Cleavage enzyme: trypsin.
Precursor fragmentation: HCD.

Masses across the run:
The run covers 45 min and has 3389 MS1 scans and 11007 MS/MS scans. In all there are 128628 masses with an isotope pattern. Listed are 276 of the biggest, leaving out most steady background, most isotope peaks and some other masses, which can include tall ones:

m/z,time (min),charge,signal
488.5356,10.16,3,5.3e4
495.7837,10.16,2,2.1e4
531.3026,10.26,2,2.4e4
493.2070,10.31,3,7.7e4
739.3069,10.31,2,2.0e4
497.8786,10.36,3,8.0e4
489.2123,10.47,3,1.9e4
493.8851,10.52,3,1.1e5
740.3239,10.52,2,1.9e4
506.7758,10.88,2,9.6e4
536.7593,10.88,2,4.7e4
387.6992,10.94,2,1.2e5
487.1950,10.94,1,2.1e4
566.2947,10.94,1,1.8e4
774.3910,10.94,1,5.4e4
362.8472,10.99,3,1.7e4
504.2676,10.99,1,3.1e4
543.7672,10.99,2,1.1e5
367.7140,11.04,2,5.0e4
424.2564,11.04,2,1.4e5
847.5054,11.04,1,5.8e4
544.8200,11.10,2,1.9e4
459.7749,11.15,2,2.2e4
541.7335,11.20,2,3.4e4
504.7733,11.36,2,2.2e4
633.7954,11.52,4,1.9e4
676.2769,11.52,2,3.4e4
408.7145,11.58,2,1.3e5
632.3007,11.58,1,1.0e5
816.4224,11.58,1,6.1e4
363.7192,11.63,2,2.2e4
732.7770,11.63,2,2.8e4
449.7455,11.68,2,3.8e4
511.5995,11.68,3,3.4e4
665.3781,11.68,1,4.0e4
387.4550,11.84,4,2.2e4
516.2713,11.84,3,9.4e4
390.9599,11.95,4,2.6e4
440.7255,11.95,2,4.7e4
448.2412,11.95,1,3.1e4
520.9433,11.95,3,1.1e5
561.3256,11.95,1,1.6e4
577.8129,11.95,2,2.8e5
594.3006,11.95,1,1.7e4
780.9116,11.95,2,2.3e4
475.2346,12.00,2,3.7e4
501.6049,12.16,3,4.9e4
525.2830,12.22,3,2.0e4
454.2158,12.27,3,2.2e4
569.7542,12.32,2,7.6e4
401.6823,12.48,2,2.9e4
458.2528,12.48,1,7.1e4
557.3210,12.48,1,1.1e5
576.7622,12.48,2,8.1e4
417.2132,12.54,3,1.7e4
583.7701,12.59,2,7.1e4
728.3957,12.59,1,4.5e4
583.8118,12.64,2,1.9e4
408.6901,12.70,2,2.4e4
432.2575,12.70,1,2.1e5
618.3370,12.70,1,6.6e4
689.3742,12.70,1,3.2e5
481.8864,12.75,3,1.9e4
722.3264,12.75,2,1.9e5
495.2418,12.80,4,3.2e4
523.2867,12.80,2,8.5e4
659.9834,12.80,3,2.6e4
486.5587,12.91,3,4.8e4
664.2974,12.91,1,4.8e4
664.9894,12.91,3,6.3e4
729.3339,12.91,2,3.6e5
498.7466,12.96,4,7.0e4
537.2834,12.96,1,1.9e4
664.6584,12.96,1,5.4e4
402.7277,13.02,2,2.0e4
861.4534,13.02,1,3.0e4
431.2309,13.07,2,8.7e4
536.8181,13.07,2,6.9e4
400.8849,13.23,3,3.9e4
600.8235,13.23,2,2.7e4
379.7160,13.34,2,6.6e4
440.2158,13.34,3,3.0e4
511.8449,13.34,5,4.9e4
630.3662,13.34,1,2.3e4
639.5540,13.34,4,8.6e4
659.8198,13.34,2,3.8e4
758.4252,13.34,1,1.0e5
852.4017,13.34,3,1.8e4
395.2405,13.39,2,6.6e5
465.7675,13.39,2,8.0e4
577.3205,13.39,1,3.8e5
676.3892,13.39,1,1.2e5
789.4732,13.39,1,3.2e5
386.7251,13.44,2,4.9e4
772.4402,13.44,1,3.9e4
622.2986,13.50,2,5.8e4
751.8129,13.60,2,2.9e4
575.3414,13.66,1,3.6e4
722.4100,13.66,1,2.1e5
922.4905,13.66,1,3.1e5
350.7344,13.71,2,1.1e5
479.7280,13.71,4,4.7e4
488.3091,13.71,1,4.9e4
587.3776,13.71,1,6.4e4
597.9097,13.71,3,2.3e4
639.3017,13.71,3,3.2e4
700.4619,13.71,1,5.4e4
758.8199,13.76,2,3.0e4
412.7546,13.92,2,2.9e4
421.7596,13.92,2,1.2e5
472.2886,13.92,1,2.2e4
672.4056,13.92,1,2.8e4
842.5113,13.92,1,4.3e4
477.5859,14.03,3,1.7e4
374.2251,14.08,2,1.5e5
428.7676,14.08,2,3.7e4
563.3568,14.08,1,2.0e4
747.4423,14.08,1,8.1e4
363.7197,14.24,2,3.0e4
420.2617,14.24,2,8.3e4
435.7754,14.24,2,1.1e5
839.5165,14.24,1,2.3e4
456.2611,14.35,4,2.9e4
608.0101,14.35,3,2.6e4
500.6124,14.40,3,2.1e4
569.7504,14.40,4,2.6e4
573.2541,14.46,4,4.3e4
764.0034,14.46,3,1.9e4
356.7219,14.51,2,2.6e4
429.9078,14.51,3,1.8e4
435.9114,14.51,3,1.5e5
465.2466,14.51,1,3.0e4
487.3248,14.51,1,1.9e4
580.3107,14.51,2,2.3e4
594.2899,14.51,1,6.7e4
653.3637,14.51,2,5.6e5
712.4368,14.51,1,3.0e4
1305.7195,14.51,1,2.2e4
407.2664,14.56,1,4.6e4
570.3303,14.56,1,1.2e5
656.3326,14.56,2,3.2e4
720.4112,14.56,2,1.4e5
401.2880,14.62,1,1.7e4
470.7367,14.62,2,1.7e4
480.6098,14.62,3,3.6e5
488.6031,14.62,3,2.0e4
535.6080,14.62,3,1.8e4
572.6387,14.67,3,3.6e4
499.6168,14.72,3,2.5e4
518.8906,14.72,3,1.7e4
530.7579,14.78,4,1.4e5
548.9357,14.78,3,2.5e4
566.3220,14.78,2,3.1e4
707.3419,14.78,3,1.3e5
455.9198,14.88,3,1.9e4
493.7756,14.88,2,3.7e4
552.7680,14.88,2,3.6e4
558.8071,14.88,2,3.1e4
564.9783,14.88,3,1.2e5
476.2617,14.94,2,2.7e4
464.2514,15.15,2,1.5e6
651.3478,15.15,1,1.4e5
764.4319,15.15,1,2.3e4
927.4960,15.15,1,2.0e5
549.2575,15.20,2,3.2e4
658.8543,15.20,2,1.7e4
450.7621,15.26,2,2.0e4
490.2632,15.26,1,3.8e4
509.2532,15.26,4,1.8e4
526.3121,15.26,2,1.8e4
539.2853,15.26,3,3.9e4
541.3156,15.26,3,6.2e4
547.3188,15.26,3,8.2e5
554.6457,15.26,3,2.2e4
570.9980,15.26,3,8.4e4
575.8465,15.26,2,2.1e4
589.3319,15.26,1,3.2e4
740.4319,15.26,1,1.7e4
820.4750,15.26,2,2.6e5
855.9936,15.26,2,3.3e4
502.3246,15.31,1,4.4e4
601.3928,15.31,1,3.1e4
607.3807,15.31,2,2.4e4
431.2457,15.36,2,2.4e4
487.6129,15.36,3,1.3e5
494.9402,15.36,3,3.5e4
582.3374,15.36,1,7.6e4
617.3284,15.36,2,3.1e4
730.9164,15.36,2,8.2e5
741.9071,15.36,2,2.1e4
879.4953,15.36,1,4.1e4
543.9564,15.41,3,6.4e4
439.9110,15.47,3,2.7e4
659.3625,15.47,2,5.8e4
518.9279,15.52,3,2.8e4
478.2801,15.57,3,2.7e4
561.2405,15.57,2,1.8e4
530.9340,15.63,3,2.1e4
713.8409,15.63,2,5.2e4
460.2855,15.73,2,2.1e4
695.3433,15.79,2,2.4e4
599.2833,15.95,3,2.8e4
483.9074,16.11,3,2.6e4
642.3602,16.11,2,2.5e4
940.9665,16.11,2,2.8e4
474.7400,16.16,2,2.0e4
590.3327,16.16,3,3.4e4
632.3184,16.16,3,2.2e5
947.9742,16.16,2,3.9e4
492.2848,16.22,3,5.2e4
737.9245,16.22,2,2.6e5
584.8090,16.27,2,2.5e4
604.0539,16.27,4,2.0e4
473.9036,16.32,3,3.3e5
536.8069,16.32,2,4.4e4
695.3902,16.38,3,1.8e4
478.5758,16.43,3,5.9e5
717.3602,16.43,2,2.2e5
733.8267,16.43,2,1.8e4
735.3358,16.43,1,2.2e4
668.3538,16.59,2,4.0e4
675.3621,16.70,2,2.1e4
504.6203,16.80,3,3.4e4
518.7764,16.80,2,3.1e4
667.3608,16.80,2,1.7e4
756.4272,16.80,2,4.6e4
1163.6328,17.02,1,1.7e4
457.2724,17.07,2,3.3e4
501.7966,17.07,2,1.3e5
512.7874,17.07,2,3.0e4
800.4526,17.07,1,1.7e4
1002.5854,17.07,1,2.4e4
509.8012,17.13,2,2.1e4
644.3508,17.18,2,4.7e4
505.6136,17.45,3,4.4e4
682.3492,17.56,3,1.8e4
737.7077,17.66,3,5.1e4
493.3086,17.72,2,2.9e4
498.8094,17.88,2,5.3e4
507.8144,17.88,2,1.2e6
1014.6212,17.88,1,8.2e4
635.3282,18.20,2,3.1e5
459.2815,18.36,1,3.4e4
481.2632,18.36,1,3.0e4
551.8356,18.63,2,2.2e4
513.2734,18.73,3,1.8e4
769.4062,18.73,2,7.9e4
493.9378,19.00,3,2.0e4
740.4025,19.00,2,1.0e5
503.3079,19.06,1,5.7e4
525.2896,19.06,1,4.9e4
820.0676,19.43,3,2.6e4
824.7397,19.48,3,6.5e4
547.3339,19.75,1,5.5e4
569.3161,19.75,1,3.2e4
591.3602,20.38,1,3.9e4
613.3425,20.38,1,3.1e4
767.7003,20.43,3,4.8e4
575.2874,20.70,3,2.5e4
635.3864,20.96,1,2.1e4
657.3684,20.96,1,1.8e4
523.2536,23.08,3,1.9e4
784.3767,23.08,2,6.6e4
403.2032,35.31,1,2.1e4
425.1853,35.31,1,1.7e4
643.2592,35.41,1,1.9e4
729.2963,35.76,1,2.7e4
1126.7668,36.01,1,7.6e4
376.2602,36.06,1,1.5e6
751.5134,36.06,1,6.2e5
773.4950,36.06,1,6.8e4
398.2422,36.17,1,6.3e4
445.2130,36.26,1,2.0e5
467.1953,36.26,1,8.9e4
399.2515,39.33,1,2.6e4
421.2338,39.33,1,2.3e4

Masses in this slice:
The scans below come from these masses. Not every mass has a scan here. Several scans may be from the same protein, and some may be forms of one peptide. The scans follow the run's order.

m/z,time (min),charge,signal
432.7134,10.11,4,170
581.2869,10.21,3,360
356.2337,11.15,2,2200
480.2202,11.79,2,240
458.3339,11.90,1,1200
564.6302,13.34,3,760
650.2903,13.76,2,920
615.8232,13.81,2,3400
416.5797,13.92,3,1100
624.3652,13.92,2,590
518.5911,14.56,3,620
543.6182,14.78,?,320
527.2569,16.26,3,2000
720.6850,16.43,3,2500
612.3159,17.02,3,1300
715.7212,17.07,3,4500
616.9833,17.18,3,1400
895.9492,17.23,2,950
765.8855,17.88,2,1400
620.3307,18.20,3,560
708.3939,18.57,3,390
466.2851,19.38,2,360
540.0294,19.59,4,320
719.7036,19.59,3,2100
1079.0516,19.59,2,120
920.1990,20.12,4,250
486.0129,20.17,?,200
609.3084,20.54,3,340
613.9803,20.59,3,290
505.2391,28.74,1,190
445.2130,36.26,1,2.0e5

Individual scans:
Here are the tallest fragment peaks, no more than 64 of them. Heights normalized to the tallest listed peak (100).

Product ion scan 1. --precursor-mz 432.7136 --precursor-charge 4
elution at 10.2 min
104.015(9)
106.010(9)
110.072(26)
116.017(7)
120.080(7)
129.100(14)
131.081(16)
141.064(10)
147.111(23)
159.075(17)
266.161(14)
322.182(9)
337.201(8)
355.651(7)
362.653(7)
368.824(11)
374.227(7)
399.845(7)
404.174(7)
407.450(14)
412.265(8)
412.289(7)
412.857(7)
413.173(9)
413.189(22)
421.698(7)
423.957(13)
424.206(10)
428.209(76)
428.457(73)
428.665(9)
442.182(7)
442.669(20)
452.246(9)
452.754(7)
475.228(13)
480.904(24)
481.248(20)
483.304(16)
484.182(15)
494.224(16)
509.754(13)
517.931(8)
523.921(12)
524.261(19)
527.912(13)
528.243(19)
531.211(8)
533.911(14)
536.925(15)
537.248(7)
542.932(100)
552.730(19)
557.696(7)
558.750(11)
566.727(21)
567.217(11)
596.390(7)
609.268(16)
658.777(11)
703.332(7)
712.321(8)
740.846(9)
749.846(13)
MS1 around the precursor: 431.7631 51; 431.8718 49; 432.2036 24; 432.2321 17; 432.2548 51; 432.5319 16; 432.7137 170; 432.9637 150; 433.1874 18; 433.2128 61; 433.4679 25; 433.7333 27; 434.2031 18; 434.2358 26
Peptide call: TGEERHDC[+57.0215]FLAHKK
Confidence: 0.99
Labelled peaks: 110.072 imm H, 120.080 imm F, 129.100 y1-H2O, 131.081 a2, 141.064 b2-H2O, 147.111 y1, 159.075 b2, 266.161 int HK, 404.174 b7-H2O^2+, 407.450 y13^4+, 412.265 y3, 413.173 b7^2+, 428.209 prec-H2O^4+, 428.457 prec-NH3^4+, 452.246 y7^2+, 480.904 y11^3+, 483.304 y4, 484.182 b8-H2O^2+, 509.754 y8^2+, 523.921 y12^3+, 527.912 b13^3+, 528.243 b13^3+ M+1, 542.932 y13^3+, 566.727 b9^2+, 596.390 y5, 658.777 b11^2+

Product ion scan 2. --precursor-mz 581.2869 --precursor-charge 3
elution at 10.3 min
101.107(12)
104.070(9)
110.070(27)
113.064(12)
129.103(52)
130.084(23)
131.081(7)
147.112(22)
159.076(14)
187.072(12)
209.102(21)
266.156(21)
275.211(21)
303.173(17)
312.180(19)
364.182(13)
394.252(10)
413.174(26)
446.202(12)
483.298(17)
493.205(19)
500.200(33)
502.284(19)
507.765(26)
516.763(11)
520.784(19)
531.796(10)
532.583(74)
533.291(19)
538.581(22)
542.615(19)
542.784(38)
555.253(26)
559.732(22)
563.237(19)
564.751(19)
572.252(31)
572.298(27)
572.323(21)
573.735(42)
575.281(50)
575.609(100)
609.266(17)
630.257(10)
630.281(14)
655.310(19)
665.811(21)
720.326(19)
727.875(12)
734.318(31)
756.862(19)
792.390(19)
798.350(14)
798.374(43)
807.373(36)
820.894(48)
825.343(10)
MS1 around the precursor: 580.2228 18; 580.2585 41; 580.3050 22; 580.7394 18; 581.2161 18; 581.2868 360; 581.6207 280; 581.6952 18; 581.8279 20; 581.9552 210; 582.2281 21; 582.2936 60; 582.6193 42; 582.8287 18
Compared with scan 1, this peptide measures about 14.01 Da heavier. The peaks in common include that scan's b2, b7^2+, y1 and y4. Shifted by that mass, divided by the ion's charge: that scan's b9^2+ to 573.735, y8^2+ to 516.763.
Peptide call: TGEERHDC[+71.0371]FLAHKK
Confidence: 0.90
Labelled peaks: 101.107 imm K, 110.070 imm H, 129.103 y1-H2O, 131.081 a2, 147.112 y1, 159.076 b2, 187.072 int GE, 209.102 int AH, 275.211 y2, 394.252 y3-H2O, 413.174 b7^2+, 483.298 y4, 500.200 b8^2+, 507.765 y8-H2O^2+, 516.763 y8^2+, 555.253 b5-H2O, 573.735 b9^2+, 575.281 prec-H2O^3+, 575.609 prec-NH3^3+, 630.281 b10^2+, 727.875 y11^2+, 734.318 b12^2+, 792.390 y12^2+, 798.374 b13^2+, 820.894 y13^2+, 825.343 b7

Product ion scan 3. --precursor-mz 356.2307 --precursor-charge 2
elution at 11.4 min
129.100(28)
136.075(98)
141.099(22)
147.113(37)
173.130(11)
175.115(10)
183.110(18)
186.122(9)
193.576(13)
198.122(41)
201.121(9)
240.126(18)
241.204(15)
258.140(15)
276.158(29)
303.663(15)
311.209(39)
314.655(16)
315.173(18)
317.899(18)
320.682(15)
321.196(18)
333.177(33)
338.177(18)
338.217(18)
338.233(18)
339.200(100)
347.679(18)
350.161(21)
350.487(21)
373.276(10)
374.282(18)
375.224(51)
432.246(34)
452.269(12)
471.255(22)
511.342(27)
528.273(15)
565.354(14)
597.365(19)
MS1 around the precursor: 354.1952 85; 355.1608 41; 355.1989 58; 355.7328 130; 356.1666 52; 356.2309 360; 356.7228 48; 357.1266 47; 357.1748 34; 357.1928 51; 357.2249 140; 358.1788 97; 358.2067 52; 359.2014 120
Peptide call: KGPPGKK
Confidence: 0.80
Labelled peaks: 147.113 y1, 186.122 b2, 565.354 b6

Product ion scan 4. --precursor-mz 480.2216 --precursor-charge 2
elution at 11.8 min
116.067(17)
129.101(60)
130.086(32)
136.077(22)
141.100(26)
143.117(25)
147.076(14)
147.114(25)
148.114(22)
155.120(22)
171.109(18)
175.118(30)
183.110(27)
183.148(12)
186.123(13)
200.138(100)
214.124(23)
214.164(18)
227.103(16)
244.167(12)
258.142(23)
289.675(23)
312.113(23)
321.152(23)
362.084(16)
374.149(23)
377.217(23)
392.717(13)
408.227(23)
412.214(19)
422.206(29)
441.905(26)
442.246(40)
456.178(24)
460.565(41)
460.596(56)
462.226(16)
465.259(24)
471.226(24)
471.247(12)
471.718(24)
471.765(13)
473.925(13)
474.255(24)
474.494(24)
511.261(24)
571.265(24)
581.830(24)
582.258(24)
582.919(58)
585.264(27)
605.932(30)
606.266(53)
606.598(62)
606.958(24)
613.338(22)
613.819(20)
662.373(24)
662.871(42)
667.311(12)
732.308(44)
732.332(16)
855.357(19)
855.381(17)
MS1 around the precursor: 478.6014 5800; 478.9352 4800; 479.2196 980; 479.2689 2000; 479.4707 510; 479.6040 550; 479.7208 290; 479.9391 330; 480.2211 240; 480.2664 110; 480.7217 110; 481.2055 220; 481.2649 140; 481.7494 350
Peptide call: NIM[+15.9949]YTC[+71.0371]K
Confidence: 0.70
Labelled peaks: 129.101 y1-H2O, 130.086 y1-NH3, 136.077 imm Y, 147.114 y1, 200.138 a2, 422.206 y3, 585.264 y4, 732.308 y5

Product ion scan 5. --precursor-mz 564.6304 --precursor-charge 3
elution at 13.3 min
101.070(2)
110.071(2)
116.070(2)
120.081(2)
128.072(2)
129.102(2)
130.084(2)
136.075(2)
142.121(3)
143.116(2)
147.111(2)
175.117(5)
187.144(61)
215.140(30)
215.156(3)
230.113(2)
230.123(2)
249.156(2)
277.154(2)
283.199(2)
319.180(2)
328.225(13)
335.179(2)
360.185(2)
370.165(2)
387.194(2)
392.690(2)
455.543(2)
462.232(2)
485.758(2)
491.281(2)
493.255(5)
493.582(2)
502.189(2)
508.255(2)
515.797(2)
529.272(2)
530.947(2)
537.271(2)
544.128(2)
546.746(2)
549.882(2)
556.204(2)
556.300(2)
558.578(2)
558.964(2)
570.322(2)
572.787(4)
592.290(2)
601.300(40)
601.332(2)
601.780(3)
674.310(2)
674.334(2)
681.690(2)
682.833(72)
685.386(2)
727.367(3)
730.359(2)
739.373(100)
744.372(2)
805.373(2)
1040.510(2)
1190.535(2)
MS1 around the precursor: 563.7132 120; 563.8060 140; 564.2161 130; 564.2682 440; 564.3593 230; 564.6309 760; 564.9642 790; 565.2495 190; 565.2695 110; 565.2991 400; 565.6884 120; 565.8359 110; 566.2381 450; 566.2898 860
Peptide call: TIIYGSSSRPSGVPDR
Confidence: 0.99
Labelled peaks: 136.075 imm Y, 175.117 y1, 187.144 a2, 215.140 b2, 277.154 int IY, 328.225 b3, 370.165 y3-NH3, 387.194 y3, 485.758 y9^2+, 491.281 b4, 493.255 y14^3+, 529.272 y10^2+, 530.947 y15^3+, 558.964 prec-NH3^3+, 572.787 y11^2+, 592.290 y12-H2O^2+, 601.300 y12^2+, 674.310 y13-NH3^2+, 682.833 y13^2+, 727.367 y7, 730.359 y14-H2O^2+, 739.373 y14^2+, 1040.510 y10-NH3

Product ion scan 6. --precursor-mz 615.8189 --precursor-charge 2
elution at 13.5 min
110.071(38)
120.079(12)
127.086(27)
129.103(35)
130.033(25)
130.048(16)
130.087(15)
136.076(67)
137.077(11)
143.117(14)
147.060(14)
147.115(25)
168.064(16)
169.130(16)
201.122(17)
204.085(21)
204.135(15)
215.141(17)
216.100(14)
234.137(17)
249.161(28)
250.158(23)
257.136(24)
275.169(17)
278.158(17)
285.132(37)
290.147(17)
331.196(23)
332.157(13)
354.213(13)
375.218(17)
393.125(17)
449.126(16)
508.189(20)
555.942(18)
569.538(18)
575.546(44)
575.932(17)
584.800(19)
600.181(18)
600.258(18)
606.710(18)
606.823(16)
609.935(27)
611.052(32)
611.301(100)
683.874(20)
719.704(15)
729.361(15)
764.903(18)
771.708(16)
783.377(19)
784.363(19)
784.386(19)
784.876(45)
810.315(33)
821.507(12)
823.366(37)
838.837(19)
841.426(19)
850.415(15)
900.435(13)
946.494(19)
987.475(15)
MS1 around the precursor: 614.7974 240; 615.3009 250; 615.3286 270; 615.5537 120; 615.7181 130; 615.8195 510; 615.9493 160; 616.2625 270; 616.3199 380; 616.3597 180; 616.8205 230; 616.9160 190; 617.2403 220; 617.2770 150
Peptide call: HFC[+71.0371]GGTLISPK
Confidence: 0.25
Labelled peaks: 110.071 imm H, 120.079 imm F, 129.103 y1-H2O, 130.087 y1-NH3, 147.115 y1, 257.136 a2, 285.132 b2, 331.196 y3, 606.823 prec-H2O^2+, 900.435 b8, 946.494 y9, 987.475 b9

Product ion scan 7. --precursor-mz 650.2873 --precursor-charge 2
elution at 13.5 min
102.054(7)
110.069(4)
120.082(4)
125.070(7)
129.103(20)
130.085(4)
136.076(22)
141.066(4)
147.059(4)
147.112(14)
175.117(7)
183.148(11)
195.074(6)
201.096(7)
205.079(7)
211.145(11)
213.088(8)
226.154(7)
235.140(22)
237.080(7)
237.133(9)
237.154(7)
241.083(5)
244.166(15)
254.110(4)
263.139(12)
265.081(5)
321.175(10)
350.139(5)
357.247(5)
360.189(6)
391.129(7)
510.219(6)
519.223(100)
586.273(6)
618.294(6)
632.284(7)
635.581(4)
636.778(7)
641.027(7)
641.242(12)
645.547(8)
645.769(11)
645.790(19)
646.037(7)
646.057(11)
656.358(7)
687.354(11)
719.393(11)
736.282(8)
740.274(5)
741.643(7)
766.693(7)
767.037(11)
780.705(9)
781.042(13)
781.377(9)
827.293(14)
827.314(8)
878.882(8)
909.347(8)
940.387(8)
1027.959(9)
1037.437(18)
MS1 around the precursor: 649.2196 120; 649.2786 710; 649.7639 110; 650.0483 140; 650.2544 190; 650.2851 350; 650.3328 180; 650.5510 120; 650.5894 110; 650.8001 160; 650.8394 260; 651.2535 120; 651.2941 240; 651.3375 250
Peptide call: not identified

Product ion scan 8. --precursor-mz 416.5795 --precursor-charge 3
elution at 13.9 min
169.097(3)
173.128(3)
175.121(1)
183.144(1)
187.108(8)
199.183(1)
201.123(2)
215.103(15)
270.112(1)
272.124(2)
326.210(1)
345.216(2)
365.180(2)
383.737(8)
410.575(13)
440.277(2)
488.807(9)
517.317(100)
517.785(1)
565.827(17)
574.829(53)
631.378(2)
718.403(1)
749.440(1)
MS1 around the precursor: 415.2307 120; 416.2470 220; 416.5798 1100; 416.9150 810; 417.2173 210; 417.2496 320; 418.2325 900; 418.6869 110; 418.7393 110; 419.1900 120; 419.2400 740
Peptide call: VDGPLPRPQLR
Confidence: 0.99
Labelled peaks: 175.121 y1, 187.108 a2, 215.103 b2, 272.124 b3, 326.210 y8^3+, 345.216 y9^3+, 383.737 y6^2+, 410.575 prec-H2O^3+, 440.277 y7^2+, 488.807 y8^2+, 517.317 y9^2+, 565.827 y10-H2O^2+, 574.829 y10^2+, 749.440 y6-NH3

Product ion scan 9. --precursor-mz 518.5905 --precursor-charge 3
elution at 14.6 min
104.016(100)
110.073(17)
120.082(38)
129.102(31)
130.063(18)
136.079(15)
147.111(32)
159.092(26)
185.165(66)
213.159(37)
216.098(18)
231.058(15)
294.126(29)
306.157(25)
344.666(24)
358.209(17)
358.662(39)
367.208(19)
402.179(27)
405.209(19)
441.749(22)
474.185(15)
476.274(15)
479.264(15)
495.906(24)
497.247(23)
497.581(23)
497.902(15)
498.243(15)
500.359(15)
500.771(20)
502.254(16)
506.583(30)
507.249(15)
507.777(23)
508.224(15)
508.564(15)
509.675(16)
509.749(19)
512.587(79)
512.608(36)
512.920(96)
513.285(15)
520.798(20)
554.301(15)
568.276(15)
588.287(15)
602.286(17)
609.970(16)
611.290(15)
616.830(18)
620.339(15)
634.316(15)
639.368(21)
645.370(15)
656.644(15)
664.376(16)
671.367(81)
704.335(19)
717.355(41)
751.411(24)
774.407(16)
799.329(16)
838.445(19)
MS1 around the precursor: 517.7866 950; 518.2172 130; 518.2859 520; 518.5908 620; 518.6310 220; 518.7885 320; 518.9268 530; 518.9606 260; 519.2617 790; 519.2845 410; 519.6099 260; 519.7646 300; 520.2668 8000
Peptide call: no confident match

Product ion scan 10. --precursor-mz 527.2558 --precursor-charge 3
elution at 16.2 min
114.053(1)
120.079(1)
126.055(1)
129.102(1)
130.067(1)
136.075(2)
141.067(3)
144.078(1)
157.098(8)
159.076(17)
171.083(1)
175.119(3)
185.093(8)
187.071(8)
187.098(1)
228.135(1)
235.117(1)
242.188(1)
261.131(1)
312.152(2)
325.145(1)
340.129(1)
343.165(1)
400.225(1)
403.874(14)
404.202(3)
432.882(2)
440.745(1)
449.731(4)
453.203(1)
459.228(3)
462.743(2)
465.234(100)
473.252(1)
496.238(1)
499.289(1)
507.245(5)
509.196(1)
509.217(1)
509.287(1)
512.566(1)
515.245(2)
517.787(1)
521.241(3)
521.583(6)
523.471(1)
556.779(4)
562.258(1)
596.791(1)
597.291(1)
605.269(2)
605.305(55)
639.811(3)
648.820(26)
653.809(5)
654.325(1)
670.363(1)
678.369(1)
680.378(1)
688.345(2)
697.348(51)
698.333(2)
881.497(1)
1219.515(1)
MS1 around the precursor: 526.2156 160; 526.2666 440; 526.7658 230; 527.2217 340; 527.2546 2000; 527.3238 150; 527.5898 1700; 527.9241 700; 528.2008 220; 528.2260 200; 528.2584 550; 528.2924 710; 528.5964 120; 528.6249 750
Peptide call: DAPSPVDAAFRYDR
Confidence: 0.99
Labelled peaks: 120.079 imm F, 136.075 imm Y, 157.098 int PS-CO, 159.076 a2, 175.119 y1, 185.093 int PS, 187.071 b2, 432.882 y11^3+, 449.731 y7^2+, 465.234 y12^3+, 496.238 int PSPVD, 507.245 y8^2+, 521.583 prec-NH3^3+, 556.779 y9^2+, 596.791 y10-NH3^2+, 597.291 y10-NH3^2+ M+1, 605.305 y10^2+, 639.811 y11-H2O^2+, 648.820 y11^2+, 688.345 y12-H2O^2+, 697.348 y12^2+

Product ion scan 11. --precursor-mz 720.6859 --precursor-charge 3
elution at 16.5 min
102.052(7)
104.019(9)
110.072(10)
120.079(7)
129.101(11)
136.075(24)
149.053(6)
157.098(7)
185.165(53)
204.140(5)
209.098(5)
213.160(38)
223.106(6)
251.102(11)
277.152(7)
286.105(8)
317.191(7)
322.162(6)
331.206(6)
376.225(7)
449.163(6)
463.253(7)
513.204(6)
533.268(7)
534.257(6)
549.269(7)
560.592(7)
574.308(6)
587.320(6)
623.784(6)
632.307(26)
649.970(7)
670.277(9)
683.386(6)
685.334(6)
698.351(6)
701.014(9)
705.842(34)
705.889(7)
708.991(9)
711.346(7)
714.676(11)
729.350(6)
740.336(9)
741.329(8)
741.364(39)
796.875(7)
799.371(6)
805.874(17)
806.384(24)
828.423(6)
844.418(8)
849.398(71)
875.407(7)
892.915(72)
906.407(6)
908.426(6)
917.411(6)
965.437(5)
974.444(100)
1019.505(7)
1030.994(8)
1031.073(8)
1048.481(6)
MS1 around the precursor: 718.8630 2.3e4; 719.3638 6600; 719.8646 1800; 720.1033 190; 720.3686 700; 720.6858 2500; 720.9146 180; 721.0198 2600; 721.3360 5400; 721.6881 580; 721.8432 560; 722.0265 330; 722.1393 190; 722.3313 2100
Peptide call: VLYSSEAFPTNFRDSEAAR
Confidence: 0.99
Labelled peaks: 120.079 imm F, 136.075 imm Y, 185.165 a2, 213.160 b2, 223.106 int YS-CO, 251.102 int YS, 317.191 y3, 376.225 b3, 463.253 b4, 533.268 y5, 632.307 y11^2+, 649.970 y17^3+, 705.842 y12^2+, 714.676 prec-H2O^3+, 741.364 y13^2+, 796.875 y14-H2O^2+, 805.874 y14^2+, 849.398 y15^2+, 892.915 y16^2+, 965.437 y17-H2O^2+, 974.444 y17^2+, 1030.994 y18^2+, 1048.481 y9-NH3

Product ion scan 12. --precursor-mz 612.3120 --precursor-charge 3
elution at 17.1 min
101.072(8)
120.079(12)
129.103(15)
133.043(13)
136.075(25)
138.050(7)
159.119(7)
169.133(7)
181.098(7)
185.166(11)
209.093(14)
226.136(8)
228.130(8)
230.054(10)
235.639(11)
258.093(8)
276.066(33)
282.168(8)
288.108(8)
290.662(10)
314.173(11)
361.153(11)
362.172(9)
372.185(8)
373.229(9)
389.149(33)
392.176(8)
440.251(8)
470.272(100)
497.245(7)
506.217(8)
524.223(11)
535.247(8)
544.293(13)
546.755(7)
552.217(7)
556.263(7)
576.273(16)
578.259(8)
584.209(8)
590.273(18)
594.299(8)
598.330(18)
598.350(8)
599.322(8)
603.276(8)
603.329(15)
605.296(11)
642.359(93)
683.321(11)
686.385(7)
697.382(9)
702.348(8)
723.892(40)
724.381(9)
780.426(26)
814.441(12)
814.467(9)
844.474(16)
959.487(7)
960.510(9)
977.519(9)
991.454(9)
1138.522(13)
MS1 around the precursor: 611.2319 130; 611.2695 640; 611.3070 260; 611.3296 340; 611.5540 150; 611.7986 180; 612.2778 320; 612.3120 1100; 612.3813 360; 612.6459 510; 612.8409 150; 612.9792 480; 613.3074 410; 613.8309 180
Peptide call: C[+57.0215]DLYPVKDFVQPPTR
Confidence: 0.99
Labelled peaks: 101.072 imm Q, 120.079 imm F, 133.043 a1, 136.075 imm Y, 235.639 y4^2+, 276.066 b2, 290.662 y5-H2O^2+, 361.153 a3, 362.172 int DFV, 389.149 b3, 440.251 int PVKD, 470.272 y4, 544.293 y9^2+, 552.217 b4, 598.330 y5, 642.359 y11^2+, 683.321 b11^2+, 686.385 int PVKDFV, 723.892 y12^2+, 780.426 y13^2+, 844.474 y7, 959.487 y8, 991.454 b8, 1138.522 b9

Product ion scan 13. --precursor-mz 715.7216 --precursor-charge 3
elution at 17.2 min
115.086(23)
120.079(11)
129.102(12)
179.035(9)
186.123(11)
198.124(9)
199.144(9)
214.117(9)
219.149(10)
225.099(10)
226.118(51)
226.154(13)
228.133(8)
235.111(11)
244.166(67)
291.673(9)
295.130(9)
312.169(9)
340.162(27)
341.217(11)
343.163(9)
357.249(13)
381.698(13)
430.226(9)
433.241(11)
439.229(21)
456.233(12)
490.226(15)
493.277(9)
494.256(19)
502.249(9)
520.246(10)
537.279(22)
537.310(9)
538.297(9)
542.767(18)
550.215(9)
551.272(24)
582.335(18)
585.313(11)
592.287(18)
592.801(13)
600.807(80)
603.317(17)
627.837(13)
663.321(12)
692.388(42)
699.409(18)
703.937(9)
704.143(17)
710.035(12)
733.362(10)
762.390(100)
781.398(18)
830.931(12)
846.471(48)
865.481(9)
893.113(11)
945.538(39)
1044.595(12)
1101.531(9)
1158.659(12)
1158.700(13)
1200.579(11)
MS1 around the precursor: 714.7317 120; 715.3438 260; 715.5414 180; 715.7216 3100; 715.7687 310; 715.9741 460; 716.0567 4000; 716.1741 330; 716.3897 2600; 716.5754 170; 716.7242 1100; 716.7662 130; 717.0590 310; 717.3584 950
Peptide call: VVNHSPQPQNVVFDVQIPK
Confidence: 0.99
Labelled peaks: 120.079 imm F, 129.102 y1-H2O, 186.123 int VN-CO, 198.124 int PQ-CO, 199.144 b2, 214.117 int VN, 225.099 int HS, 226.118 int PQ, 226.154 y2-H2O, 228.133 int VQ, 244.166 y2, 340.162 int PQN, 341.217 int VQI, 343.163 int DVQ, 357.249 y3, 381.698 b7^2+, 430.226 b8^2+, 439.229 int PQNV, 494.256 b9^2+, 520.246 b5-NH3, 537.279 b5, 538.297 int PQNVV, 542.767 b10-NH3^2+, 551.272 b10^2+, 592.287 b11-NH3^2+, 600.807 b11^2+, 692.388 y12^2+, 699.409 y6, 710.035 prec-NH3^3+, 762.390 b7, 781.398 b14^2+, 830.931 b15^2+, 846.471 y7, 945.538 y8, 1044.595 y9, 1101.531 b10, 1158.659 y10

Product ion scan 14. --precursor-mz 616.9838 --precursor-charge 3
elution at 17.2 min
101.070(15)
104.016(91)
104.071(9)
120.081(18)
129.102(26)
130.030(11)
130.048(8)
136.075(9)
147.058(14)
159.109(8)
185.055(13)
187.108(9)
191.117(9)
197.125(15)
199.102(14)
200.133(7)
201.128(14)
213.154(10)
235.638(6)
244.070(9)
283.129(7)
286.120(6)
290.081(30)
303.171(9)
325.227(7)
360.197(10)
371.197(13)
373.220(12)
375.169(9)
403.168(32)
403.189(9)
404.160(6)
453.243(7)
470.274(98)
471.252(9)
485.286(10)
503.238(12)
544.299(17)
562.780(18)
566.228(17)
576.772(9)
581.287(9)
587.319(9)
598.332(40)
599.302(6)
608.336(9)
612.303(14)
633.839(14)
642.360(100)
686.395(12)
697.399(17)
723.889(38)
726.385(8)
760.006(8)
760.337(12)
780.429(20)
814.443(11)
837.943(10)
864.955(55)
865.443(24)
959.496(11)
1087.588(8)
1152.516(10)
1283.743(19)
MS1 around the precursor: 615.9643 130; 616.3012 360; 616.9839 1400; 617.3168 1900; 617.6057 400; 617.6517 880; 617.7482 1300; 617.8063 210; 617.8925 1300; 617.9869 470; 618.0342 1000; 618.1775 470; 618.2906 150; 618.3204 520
Against scan 12, this peptide measures about 14.02 Da heavier. The peaks in common include scan 12's y4, y4^2+, y5, y8, y9^2+, y11^2+, y12^2+ and y13^2+. Shifted by that mass: that scan's b2 to 290.081, b3 to 403.168, b4 to 566.228.
Peptide call: C[+71.0371]DLYPVKDFVQPPTR
Confidence: 0.90
Labelled peaks: 101.070 imm Q, 120.081 imm F, 136.075 imm Y, 147.058 a1, 235.638 y4^2+, 290.081 b2, 373.220 y3, 375.169 a3, 403.168 b3, 453.243 y4-NH3, 470.274 y4, 471.252 y8-H2O^2+, 503.238 b8^2+, 544.299 y9^2+, 566.228 b4, 576.772 b9^2+, 587.319 int PVKDF, 598.332 y5, 633.839 y11-NH3^2+, 642.360 y11^2+, 697.399 y6, 723.889 y12^2+, 780.429 y13^2+, 837.943 y14^2+, 959.496 y8, 1087.588 y9

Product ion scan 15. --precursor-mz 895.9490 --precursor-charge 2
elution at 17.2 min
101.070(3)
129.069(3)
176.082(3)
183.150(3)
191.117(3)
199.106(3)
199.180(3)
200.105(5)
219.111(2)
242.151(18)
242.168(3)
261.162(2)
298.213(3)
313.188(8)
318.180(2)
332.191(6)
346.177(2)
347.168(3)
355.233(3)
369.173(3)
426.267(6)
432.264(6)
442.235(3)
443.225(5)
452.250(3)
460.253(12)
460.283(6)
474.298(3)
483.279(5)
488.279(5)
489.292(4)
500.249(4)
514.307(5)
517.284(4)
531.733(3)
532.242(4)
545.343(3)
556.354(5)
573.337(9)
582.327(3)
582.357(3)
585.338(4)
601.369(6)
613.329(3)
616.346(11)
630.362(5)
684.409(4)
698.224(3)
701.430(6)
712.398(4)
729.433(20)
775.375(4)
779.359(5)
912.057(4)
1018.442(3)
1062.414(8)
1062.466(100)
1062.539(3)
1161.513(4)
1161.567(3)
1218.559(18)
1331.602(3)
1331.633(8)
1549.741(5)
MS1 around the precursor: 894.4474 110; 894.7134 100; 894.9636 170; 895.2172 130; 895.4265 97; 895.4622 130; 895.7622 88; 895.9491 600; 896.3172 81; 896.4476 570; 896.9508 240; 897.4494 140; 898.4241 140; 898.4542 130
Peptide call: LQAFLGVPGEGQGC[+71.0371]TSR
Confidence: 0.35
Labelled peaks: 101.070 imm Q, 191.117 int AF-CO, 200.105 int QA, 219.111 int AF, 242.151 b2, 261.162 int FL, 313.188 b3, 318.180 int FLG, 346.177 y3-NH3, 432.264 a4, 443.225 b4-NH3, 460.253 b4, 531.733 y10^2+, 545.343 a5, 573.337 b5, 613.329 b6-NH3, 630.362 b6, 701.430 a7, 712.398 b7-NH3, 729.433 b7, 775.375 y15^2+, 779.359 y7, 1062.466 y10, 1161.513 y11, 1218.559 y12, 1331.633 y13, 1549.741 y15

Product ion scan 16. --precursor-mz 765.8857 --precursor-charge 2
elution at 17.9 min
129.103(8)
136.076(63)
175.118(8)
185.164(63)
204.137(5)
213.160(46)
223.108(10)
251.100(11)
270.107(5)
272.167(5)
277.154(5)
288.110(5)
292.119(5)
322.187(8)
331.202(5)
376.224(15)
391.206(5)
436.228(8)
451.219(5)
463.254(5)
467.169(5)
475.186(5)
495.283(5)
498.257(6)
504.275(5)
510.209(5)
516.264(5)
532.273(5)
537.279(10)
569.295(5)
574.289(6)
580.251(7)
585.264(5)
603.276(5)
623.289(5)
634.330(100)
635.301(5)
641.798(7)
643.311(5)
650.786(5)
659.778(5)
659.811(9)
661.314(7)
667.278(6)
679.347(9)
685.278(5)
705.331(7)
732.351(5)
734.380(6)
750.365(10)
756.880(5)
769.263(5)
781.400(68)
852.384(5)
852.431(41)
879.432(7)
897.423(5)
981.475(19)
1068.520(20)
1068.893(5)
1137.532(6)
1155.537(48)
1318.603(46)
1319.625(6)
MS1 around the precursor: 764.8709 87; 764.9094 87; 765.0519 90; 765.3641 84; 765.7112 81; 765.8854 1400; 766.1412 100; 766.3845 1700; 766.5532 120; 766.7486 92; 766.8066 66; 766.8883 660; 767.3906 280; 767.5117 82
Compared with scan 11, this peptide measures about 629.28 Da lighter. Shared peaks include that scan's b2, b3 and b4. Shifted by that mass, divided by the ion's charge: scan 11's y12^2+ to 391.206 (y6^2+ here), y17^2+ to 659.811 (y11^2+ here).
Peptide call: VLYSSEAFPTNFR
Confidence: 0.99
Labelled peaks: 136.076 imm Y, 175.118 y1, 185.164 a2, 213.160 b2, 277.154 int LY, 322.187 y2, 376.224 b3, 391.206 y6^2+, 436.228 y3, 451.219 int LYSS, 463.254 b4, 532.273 b5-H2O, 537.279 y4, 634.330 y5, 659.811 y11^2+, 661.314 b6-H2O, 732.351 b7-H2O, 750.365 b7, 756.880 prec-H2O^2+, 781.400 y6, 852.431 y7, 879.432 b8-H2O, 897.423 b8, 981.475 y8, 1068.520 y9, 1137.532 y10-H2O, 1155.537 y10, 1318.603 y11

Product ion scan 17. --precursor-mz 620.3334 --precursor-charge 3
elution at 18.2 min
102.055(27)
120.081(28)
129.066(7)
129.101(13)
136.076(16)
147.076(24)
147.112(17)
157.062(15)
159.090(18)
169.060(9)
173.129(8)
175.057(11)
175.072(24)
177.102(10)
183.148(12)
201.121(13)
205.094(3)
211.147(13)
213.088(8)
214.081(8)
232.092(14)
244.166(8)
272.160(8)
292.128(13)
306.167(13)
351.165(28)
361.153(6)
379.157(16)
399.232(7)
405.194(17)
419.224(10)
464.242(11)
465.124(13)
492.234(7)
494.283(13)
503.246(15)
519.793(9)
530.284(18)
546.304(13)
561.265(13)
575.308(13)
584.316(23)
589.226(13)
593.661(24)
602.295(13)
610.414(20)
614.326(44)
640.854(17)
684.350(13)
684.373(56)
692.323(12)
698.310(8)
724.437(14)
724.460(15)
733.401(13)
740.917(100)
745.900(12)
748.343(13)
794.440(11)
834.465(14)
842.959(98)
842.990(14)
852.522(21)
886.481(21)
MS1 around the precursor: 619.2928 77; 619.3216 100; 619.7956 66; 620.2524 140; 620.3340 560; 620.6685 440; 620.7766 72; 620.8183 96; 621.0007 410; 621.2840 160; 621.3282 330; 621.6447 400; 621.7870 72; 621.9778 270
Peptide call: SSGFLSIEWQNPRPLK
Confidence: 0.99
Labelled peaks: 102.055 imm E, 120.081 imm F, 129.101 y1-H2O, 147.076 a2, 147.112 y1, 157.062 b2-H2O, 159.090 imm W, 173.129 int LS-CO, 175.072 b2, 201.121 int LS, 214.081 b3-H2O, 232.092 b3, 292.128 int SGF, 351.165 a4, 361.153 b4-H2O, 379.157 b4, 519.793 y8^2+, 561.265 b6-H2O, 575.308 y9-H2O^2+, 584.316 y9^2+, 610.414 y5, 614.326 prec-H2O^3+, 640.854 y10^2+, 684.373 y11^2+, 724.437 y6, 740.917 y12^2+, 834.465 y14-NH3^2+, 842.959 y14^2+, 852.522 y7, 886.481 y15^2+

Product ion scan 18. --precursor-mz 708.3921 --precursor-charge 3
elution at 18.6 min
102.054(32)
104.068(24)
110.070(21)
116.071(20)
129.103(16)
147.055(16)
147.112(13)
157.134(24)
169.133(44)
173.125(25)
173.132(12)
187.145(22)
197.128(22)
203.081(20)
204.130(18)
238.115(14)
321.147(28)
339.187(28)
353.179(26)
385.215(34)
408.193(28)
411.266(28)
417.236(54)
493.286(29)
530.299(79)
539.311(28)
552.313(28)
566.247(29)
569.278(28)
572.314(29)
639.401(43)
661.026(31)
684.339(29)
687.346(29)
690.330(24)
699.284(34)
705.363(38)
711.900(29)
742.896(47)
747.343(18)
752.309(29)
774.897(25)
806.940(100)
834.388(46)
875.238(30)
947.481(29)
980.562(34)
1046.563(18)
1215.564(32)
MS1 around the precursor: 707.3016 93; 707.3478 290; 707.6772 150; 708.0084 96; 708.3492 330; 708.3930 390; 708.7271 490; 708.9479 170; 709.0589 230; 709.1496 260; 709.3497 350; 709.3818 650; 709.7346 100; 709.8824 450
Peptide call: KAAPASIPPFPVLEPVTSC[+71.0371]K
Confidence: 0.40
Labelled peaks: 129.103 y1-H2O, 147.112 y1, 353.179 y6^2+, 408.193 y3, 530.299 b11-H2O^2+, 539.311 b11^2+, 572.314 y10^2+, 687.346 y6-H2O, 705.363 y6, 742.896 y13^2+, 947.481 y8, 980.562 b10, 1046.563 y9

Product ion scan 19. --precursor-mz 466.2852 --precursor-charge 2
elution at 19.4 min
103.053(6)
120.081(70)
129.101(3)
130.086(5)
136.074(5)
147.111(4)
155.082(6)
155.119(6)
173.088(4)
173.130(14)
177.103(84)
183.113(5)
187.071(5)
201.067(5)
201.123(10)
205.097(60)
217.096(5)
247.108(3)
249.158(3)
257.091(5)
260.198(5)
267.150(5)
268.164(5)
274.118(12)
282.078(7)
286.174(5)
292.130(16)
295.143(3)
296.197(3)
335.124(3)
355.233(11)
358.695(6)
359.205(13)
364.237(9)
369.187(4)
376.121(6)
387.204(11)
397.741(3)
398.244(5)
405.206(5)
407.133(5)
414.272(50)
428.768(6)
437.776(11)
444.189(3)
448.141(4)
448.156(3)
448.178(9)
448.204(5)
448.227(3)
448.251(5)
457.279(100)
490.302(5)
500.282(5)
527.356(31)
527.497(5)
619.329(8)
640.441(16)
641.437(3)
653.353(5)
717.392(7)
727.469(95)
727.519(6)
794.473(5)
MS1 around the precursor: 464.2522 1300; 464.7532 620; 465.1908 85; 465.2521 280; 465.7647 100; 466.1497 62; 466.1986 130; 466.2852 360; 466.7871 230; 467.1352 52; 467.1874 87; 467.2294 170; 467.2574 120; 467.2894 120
Peptide call: GFSLLPGLK
Confidence: 0.99
Labelled peaks: 120.081 imm F, 130.086 y1-NH3, 147.111 y1, 155.082 int PG, 173.130 int SL-CO, 177.103 a2, 183.113 int SL-H2O, 201.123 int SL, 205.097 b2, 260.198 y2, 268.164 int LPG, 274.118 b3-H2O, 292.130 b3, 355.233 y7-H2O^2+, 364.237 y7^2+, 387.204 b4-H2O, 414.272 y4, 428.768 y8-H2O^2+, 437.776 y8^2+, 457.279 prec-H2O^2+, 500.282 b5-H2O, 527.356 y5, 640.441 y6, 727.469 y7

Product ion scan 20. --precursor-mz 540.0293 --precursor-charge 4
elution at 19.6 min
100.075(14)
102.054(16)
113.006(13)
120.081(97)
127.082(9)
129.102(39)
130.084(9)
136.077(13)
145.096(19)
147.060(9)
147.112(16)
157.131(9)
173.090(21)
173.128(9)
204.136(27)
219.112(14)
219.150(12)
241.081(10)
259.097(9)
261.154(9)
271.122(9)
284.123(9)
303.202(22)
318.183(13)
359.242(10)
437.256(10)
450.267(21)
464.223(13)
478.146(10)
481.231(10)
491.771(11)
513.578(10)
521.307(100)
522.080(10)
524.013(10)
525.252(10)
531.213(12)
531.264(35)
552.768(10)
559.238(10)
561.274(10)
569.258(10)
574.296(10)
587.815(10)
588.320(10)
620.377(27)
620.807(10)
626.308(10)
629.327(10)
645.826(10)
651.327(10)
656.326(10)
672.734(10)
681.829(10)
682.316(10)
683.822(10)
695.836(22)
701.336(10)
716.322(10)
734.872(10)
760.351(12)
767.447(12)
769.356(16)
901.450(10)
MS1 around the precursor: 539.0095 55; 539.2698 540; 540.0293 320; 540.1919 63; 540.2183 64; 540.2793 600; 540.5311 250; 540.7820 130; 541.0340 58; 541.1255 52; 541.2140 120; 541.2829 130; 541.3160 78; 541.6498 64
Peptide call: ATEEQLKTVM[+15.9949]ENFVAFVGK
Confidence: 0.99
Labelled peaks: 102.054 imm E, 120.081 imm F, 129.102 y1-H2O, 130.084 y1-NH3, 145.096 a2, 147.112 y1, 173.090 b2, 204.136 y2, 219.112 int AF, 261.154 y5^2+, 284.123 b3-H2O, 303.202 y3, 318.183 int FVA, 450.267 y4, 491.771 b9-H2O^2+, 521.307 y5, 559.238 b5, 574.296 b10^2+, 620.377 y6, 695.836 b12^2+, 734.872 y13-NH3^2+, 760.351 b13-H2O^2+, 767.447 y7, 769.356 b13^2+, 901.450 b8

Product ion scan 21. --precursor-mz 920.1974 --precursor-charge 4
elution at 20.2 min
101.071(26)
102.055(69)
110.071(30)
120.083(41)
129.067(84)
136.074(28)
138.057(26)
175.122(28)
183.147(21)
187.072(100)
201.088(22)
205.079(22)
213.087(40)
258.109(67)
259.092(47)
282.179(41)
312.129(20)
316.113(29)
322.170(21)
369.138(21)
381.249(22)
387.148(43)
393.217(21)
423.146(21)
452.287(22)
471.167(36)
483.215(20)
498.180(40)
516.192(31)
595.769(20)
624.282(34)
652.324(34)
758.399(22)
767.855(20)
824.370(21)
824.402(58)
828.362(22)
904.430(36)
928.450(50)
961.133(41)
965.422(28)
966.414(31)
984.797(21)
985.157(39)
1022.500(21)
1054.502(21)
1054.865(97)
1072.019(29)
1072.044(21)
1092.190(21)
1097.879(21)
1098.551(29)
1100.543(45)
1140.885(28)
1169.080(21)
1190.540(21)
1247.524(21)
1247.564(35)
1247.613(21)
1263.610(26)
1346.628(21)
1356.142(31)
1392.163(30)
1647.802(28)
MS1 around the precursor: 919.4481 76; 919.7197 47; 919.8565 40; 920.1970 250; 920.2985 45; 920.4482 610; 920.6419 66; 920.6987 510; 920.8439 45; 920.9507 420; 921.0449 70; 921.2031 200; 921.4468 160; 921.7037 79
Peptide call: AGEEEPLAVAWSTHGPADLVLTSVGPQHAGTYSC[+71.0371]R
Confidence: 0.65
Labelled peaks: 101.071 a2, 102.055 imm E, 110.071 imm H, 129.067 b2, 136.074 imm Y, 175.122 y1, 187.072 int GE, 258.109 b3, 259.092 int EE, 282.179 int PLA, 316.113 int GEE, 369.138 b4-H2O, 381.249 int PLAV, 387.148 b4, 452.287 int PLAVA, 483.215 y8^2+, 498.180 b5-H2O, 516.192 b5, 595.769 y10^2+, 624.282 y11^2+, 767.855 y14^2+, 824.402 y15^2+, 828.362 y7, 904.430 y25^3+, 961.133 y27^3+, 965.422 y8, 1022.500 y29^3+, 1054.865 y30^3+, 1072.044 y20^2+, 1097.879 y31^3+, 1100.543 y21^2+, 1140.885 y32^3+, 1169.080 y22^2+, 1190.540 y10, 1247.564 y11, 1346.628 y12, 1356.142 y25^2+, 1647.802 y15

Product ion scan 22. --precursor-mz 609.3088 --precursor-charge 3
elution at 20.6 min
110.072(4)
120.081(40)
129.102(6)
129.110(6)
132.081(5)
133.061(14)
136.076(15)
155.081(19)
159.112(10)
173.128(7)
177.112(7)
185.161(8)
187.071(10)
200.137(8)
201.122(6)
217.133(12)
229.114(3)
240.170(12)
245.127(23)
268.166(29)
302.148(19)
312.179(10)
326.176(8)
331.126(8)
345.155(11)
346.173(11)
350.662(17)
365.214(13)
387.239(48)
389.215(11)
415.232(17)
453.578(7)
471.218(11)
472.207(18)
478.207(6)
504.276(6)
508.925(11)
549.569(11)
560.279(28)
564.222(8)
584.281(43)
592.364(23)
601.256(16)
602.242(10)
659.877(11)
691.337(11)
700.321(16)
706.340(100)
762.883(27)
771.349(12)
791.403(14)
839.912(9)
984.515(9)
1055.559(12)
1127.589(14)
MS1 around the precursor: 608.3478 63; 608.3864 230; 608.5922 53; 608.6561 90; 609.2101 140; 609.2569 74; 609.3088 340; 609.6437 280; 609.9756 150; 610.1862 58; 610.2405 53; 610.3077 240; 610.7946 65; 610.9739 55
Peptide call: FPGIPFPLDAAVEC[+57.0215]HR
Confidence: 0.99
Labelled peaks: 110.072 imm H, 120.081 imm F, 155.081 int PG, 187.071 int DA, 217.133 a2, 245.127 b2, 268.166 int PGI, 302.148 b3, 312.179 y2, 350.662 y5^2+, 365.214 int PGIP, 387.239 a4, 415.232 b4, 472.207 y3, 508.925 y13^3+, 560.279 y15^3+, 584.281 y10^2+, 601.256 y4, 700.321 y5, 706.340 y12^2+, 762.883 y13^2+, 771.349 y6, 791.403 y14^2+, 839.912 y15^2+, 984.515 b9, 1055.559 b10

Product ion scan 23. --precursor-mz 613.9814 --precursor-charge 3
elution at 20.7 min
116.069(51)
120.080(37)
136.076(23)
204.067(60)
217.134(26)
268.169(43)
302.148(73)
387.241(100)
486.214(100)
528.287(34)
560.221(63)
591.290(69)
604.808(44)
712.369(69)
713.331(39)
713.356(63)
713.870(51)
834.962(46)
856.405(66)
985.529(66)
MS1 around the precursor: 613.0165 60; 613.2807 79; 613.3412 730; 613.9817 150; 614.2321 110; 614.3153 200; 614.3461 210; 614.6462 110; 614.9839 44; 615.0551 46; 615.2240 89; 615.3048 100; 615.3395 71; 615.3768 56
Peptide call: FPGIPFPLDAAVE[+14.0157]C[+57.0215]HR
Confidence: 0.25
Other contenders: FPGIPFPLDAAVEC[+57.0215]HR[+14.0157] (0.10)
Labelled peaks, assuming the first: 120.080 imm F, 217.134 a2, 302.148 b3, 486.214 y8^2+, 591.290 y10^2+, 713.356 y12^2+, 856.405 y7

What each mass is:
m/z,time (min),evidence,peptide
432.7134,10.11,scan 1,TGEERHDC[+57.0215]FLAHKK
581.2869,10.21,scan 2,TGEERHDC[+71.0371]FLAHKK
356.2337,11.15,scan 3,KGPPGKK (uncertain)
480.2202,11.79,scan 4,NIM[+15.9949]YTC[+71.0371]K (uncertain)
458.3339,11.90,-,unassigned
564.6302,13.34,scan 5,TIIYGSSSRPSGVPDR
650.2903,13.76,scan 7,unassigned
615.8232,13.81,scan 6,HFC[+71.0371]GGTLISPK (only a guess)
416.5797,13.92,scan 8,VDGPLPRPQLR
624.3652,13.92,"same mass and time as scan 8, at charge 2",VDGPLPRPQLR
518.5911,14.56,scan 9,unassigned
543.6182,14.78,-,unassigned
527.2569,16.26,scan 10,DAPSPVDAAFRYDR
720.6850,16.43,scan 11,VLYSSEAFPTNFRDSEAAR
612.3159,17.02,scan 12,C[+57.0215]DLYPVKDFVQPPTR
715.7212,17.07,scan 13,VVNHSPQPQNVVFDVQIPK
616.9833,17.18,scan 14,C[+71.0371]DLYPVKDFVQPPTR
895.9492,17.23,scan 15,LQAFLGVPGEGQGC[+71.0371]TSR (only a guess)
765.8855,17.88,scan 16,VLYSSEAFPTNFR
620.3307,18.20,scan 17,SSGFLSIEWQNPRPLK
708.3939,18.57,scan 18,KAAPASIPPFPVLEPVTSC[+71.0371]K (only a guess)
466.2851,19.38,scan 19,GFSLLPGLK
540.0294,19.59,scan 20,ATEEQLKTVM[+15.9949]ENFVAFVGK
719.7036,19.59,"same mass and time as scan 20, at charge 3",ATEEQLKTVM[+15.9949]ENFVAFVGK
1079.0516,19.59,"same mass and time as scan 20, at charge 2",ATEEQLKTVM[+15.9949]ENFVAFVGK
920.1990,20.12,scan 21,AGEEEPLAVAWSTHGPADLVLTSVGPQHAGTYSC[+71.0371]R (uncertain)
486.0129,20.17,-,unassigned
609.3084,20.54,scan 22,FPGIPFPLDAAVEC[+57.0215]HR
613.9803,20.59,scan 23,FPGIPFPLDAAVE[+14.0157]C[+57.0215]HR (only a guess)
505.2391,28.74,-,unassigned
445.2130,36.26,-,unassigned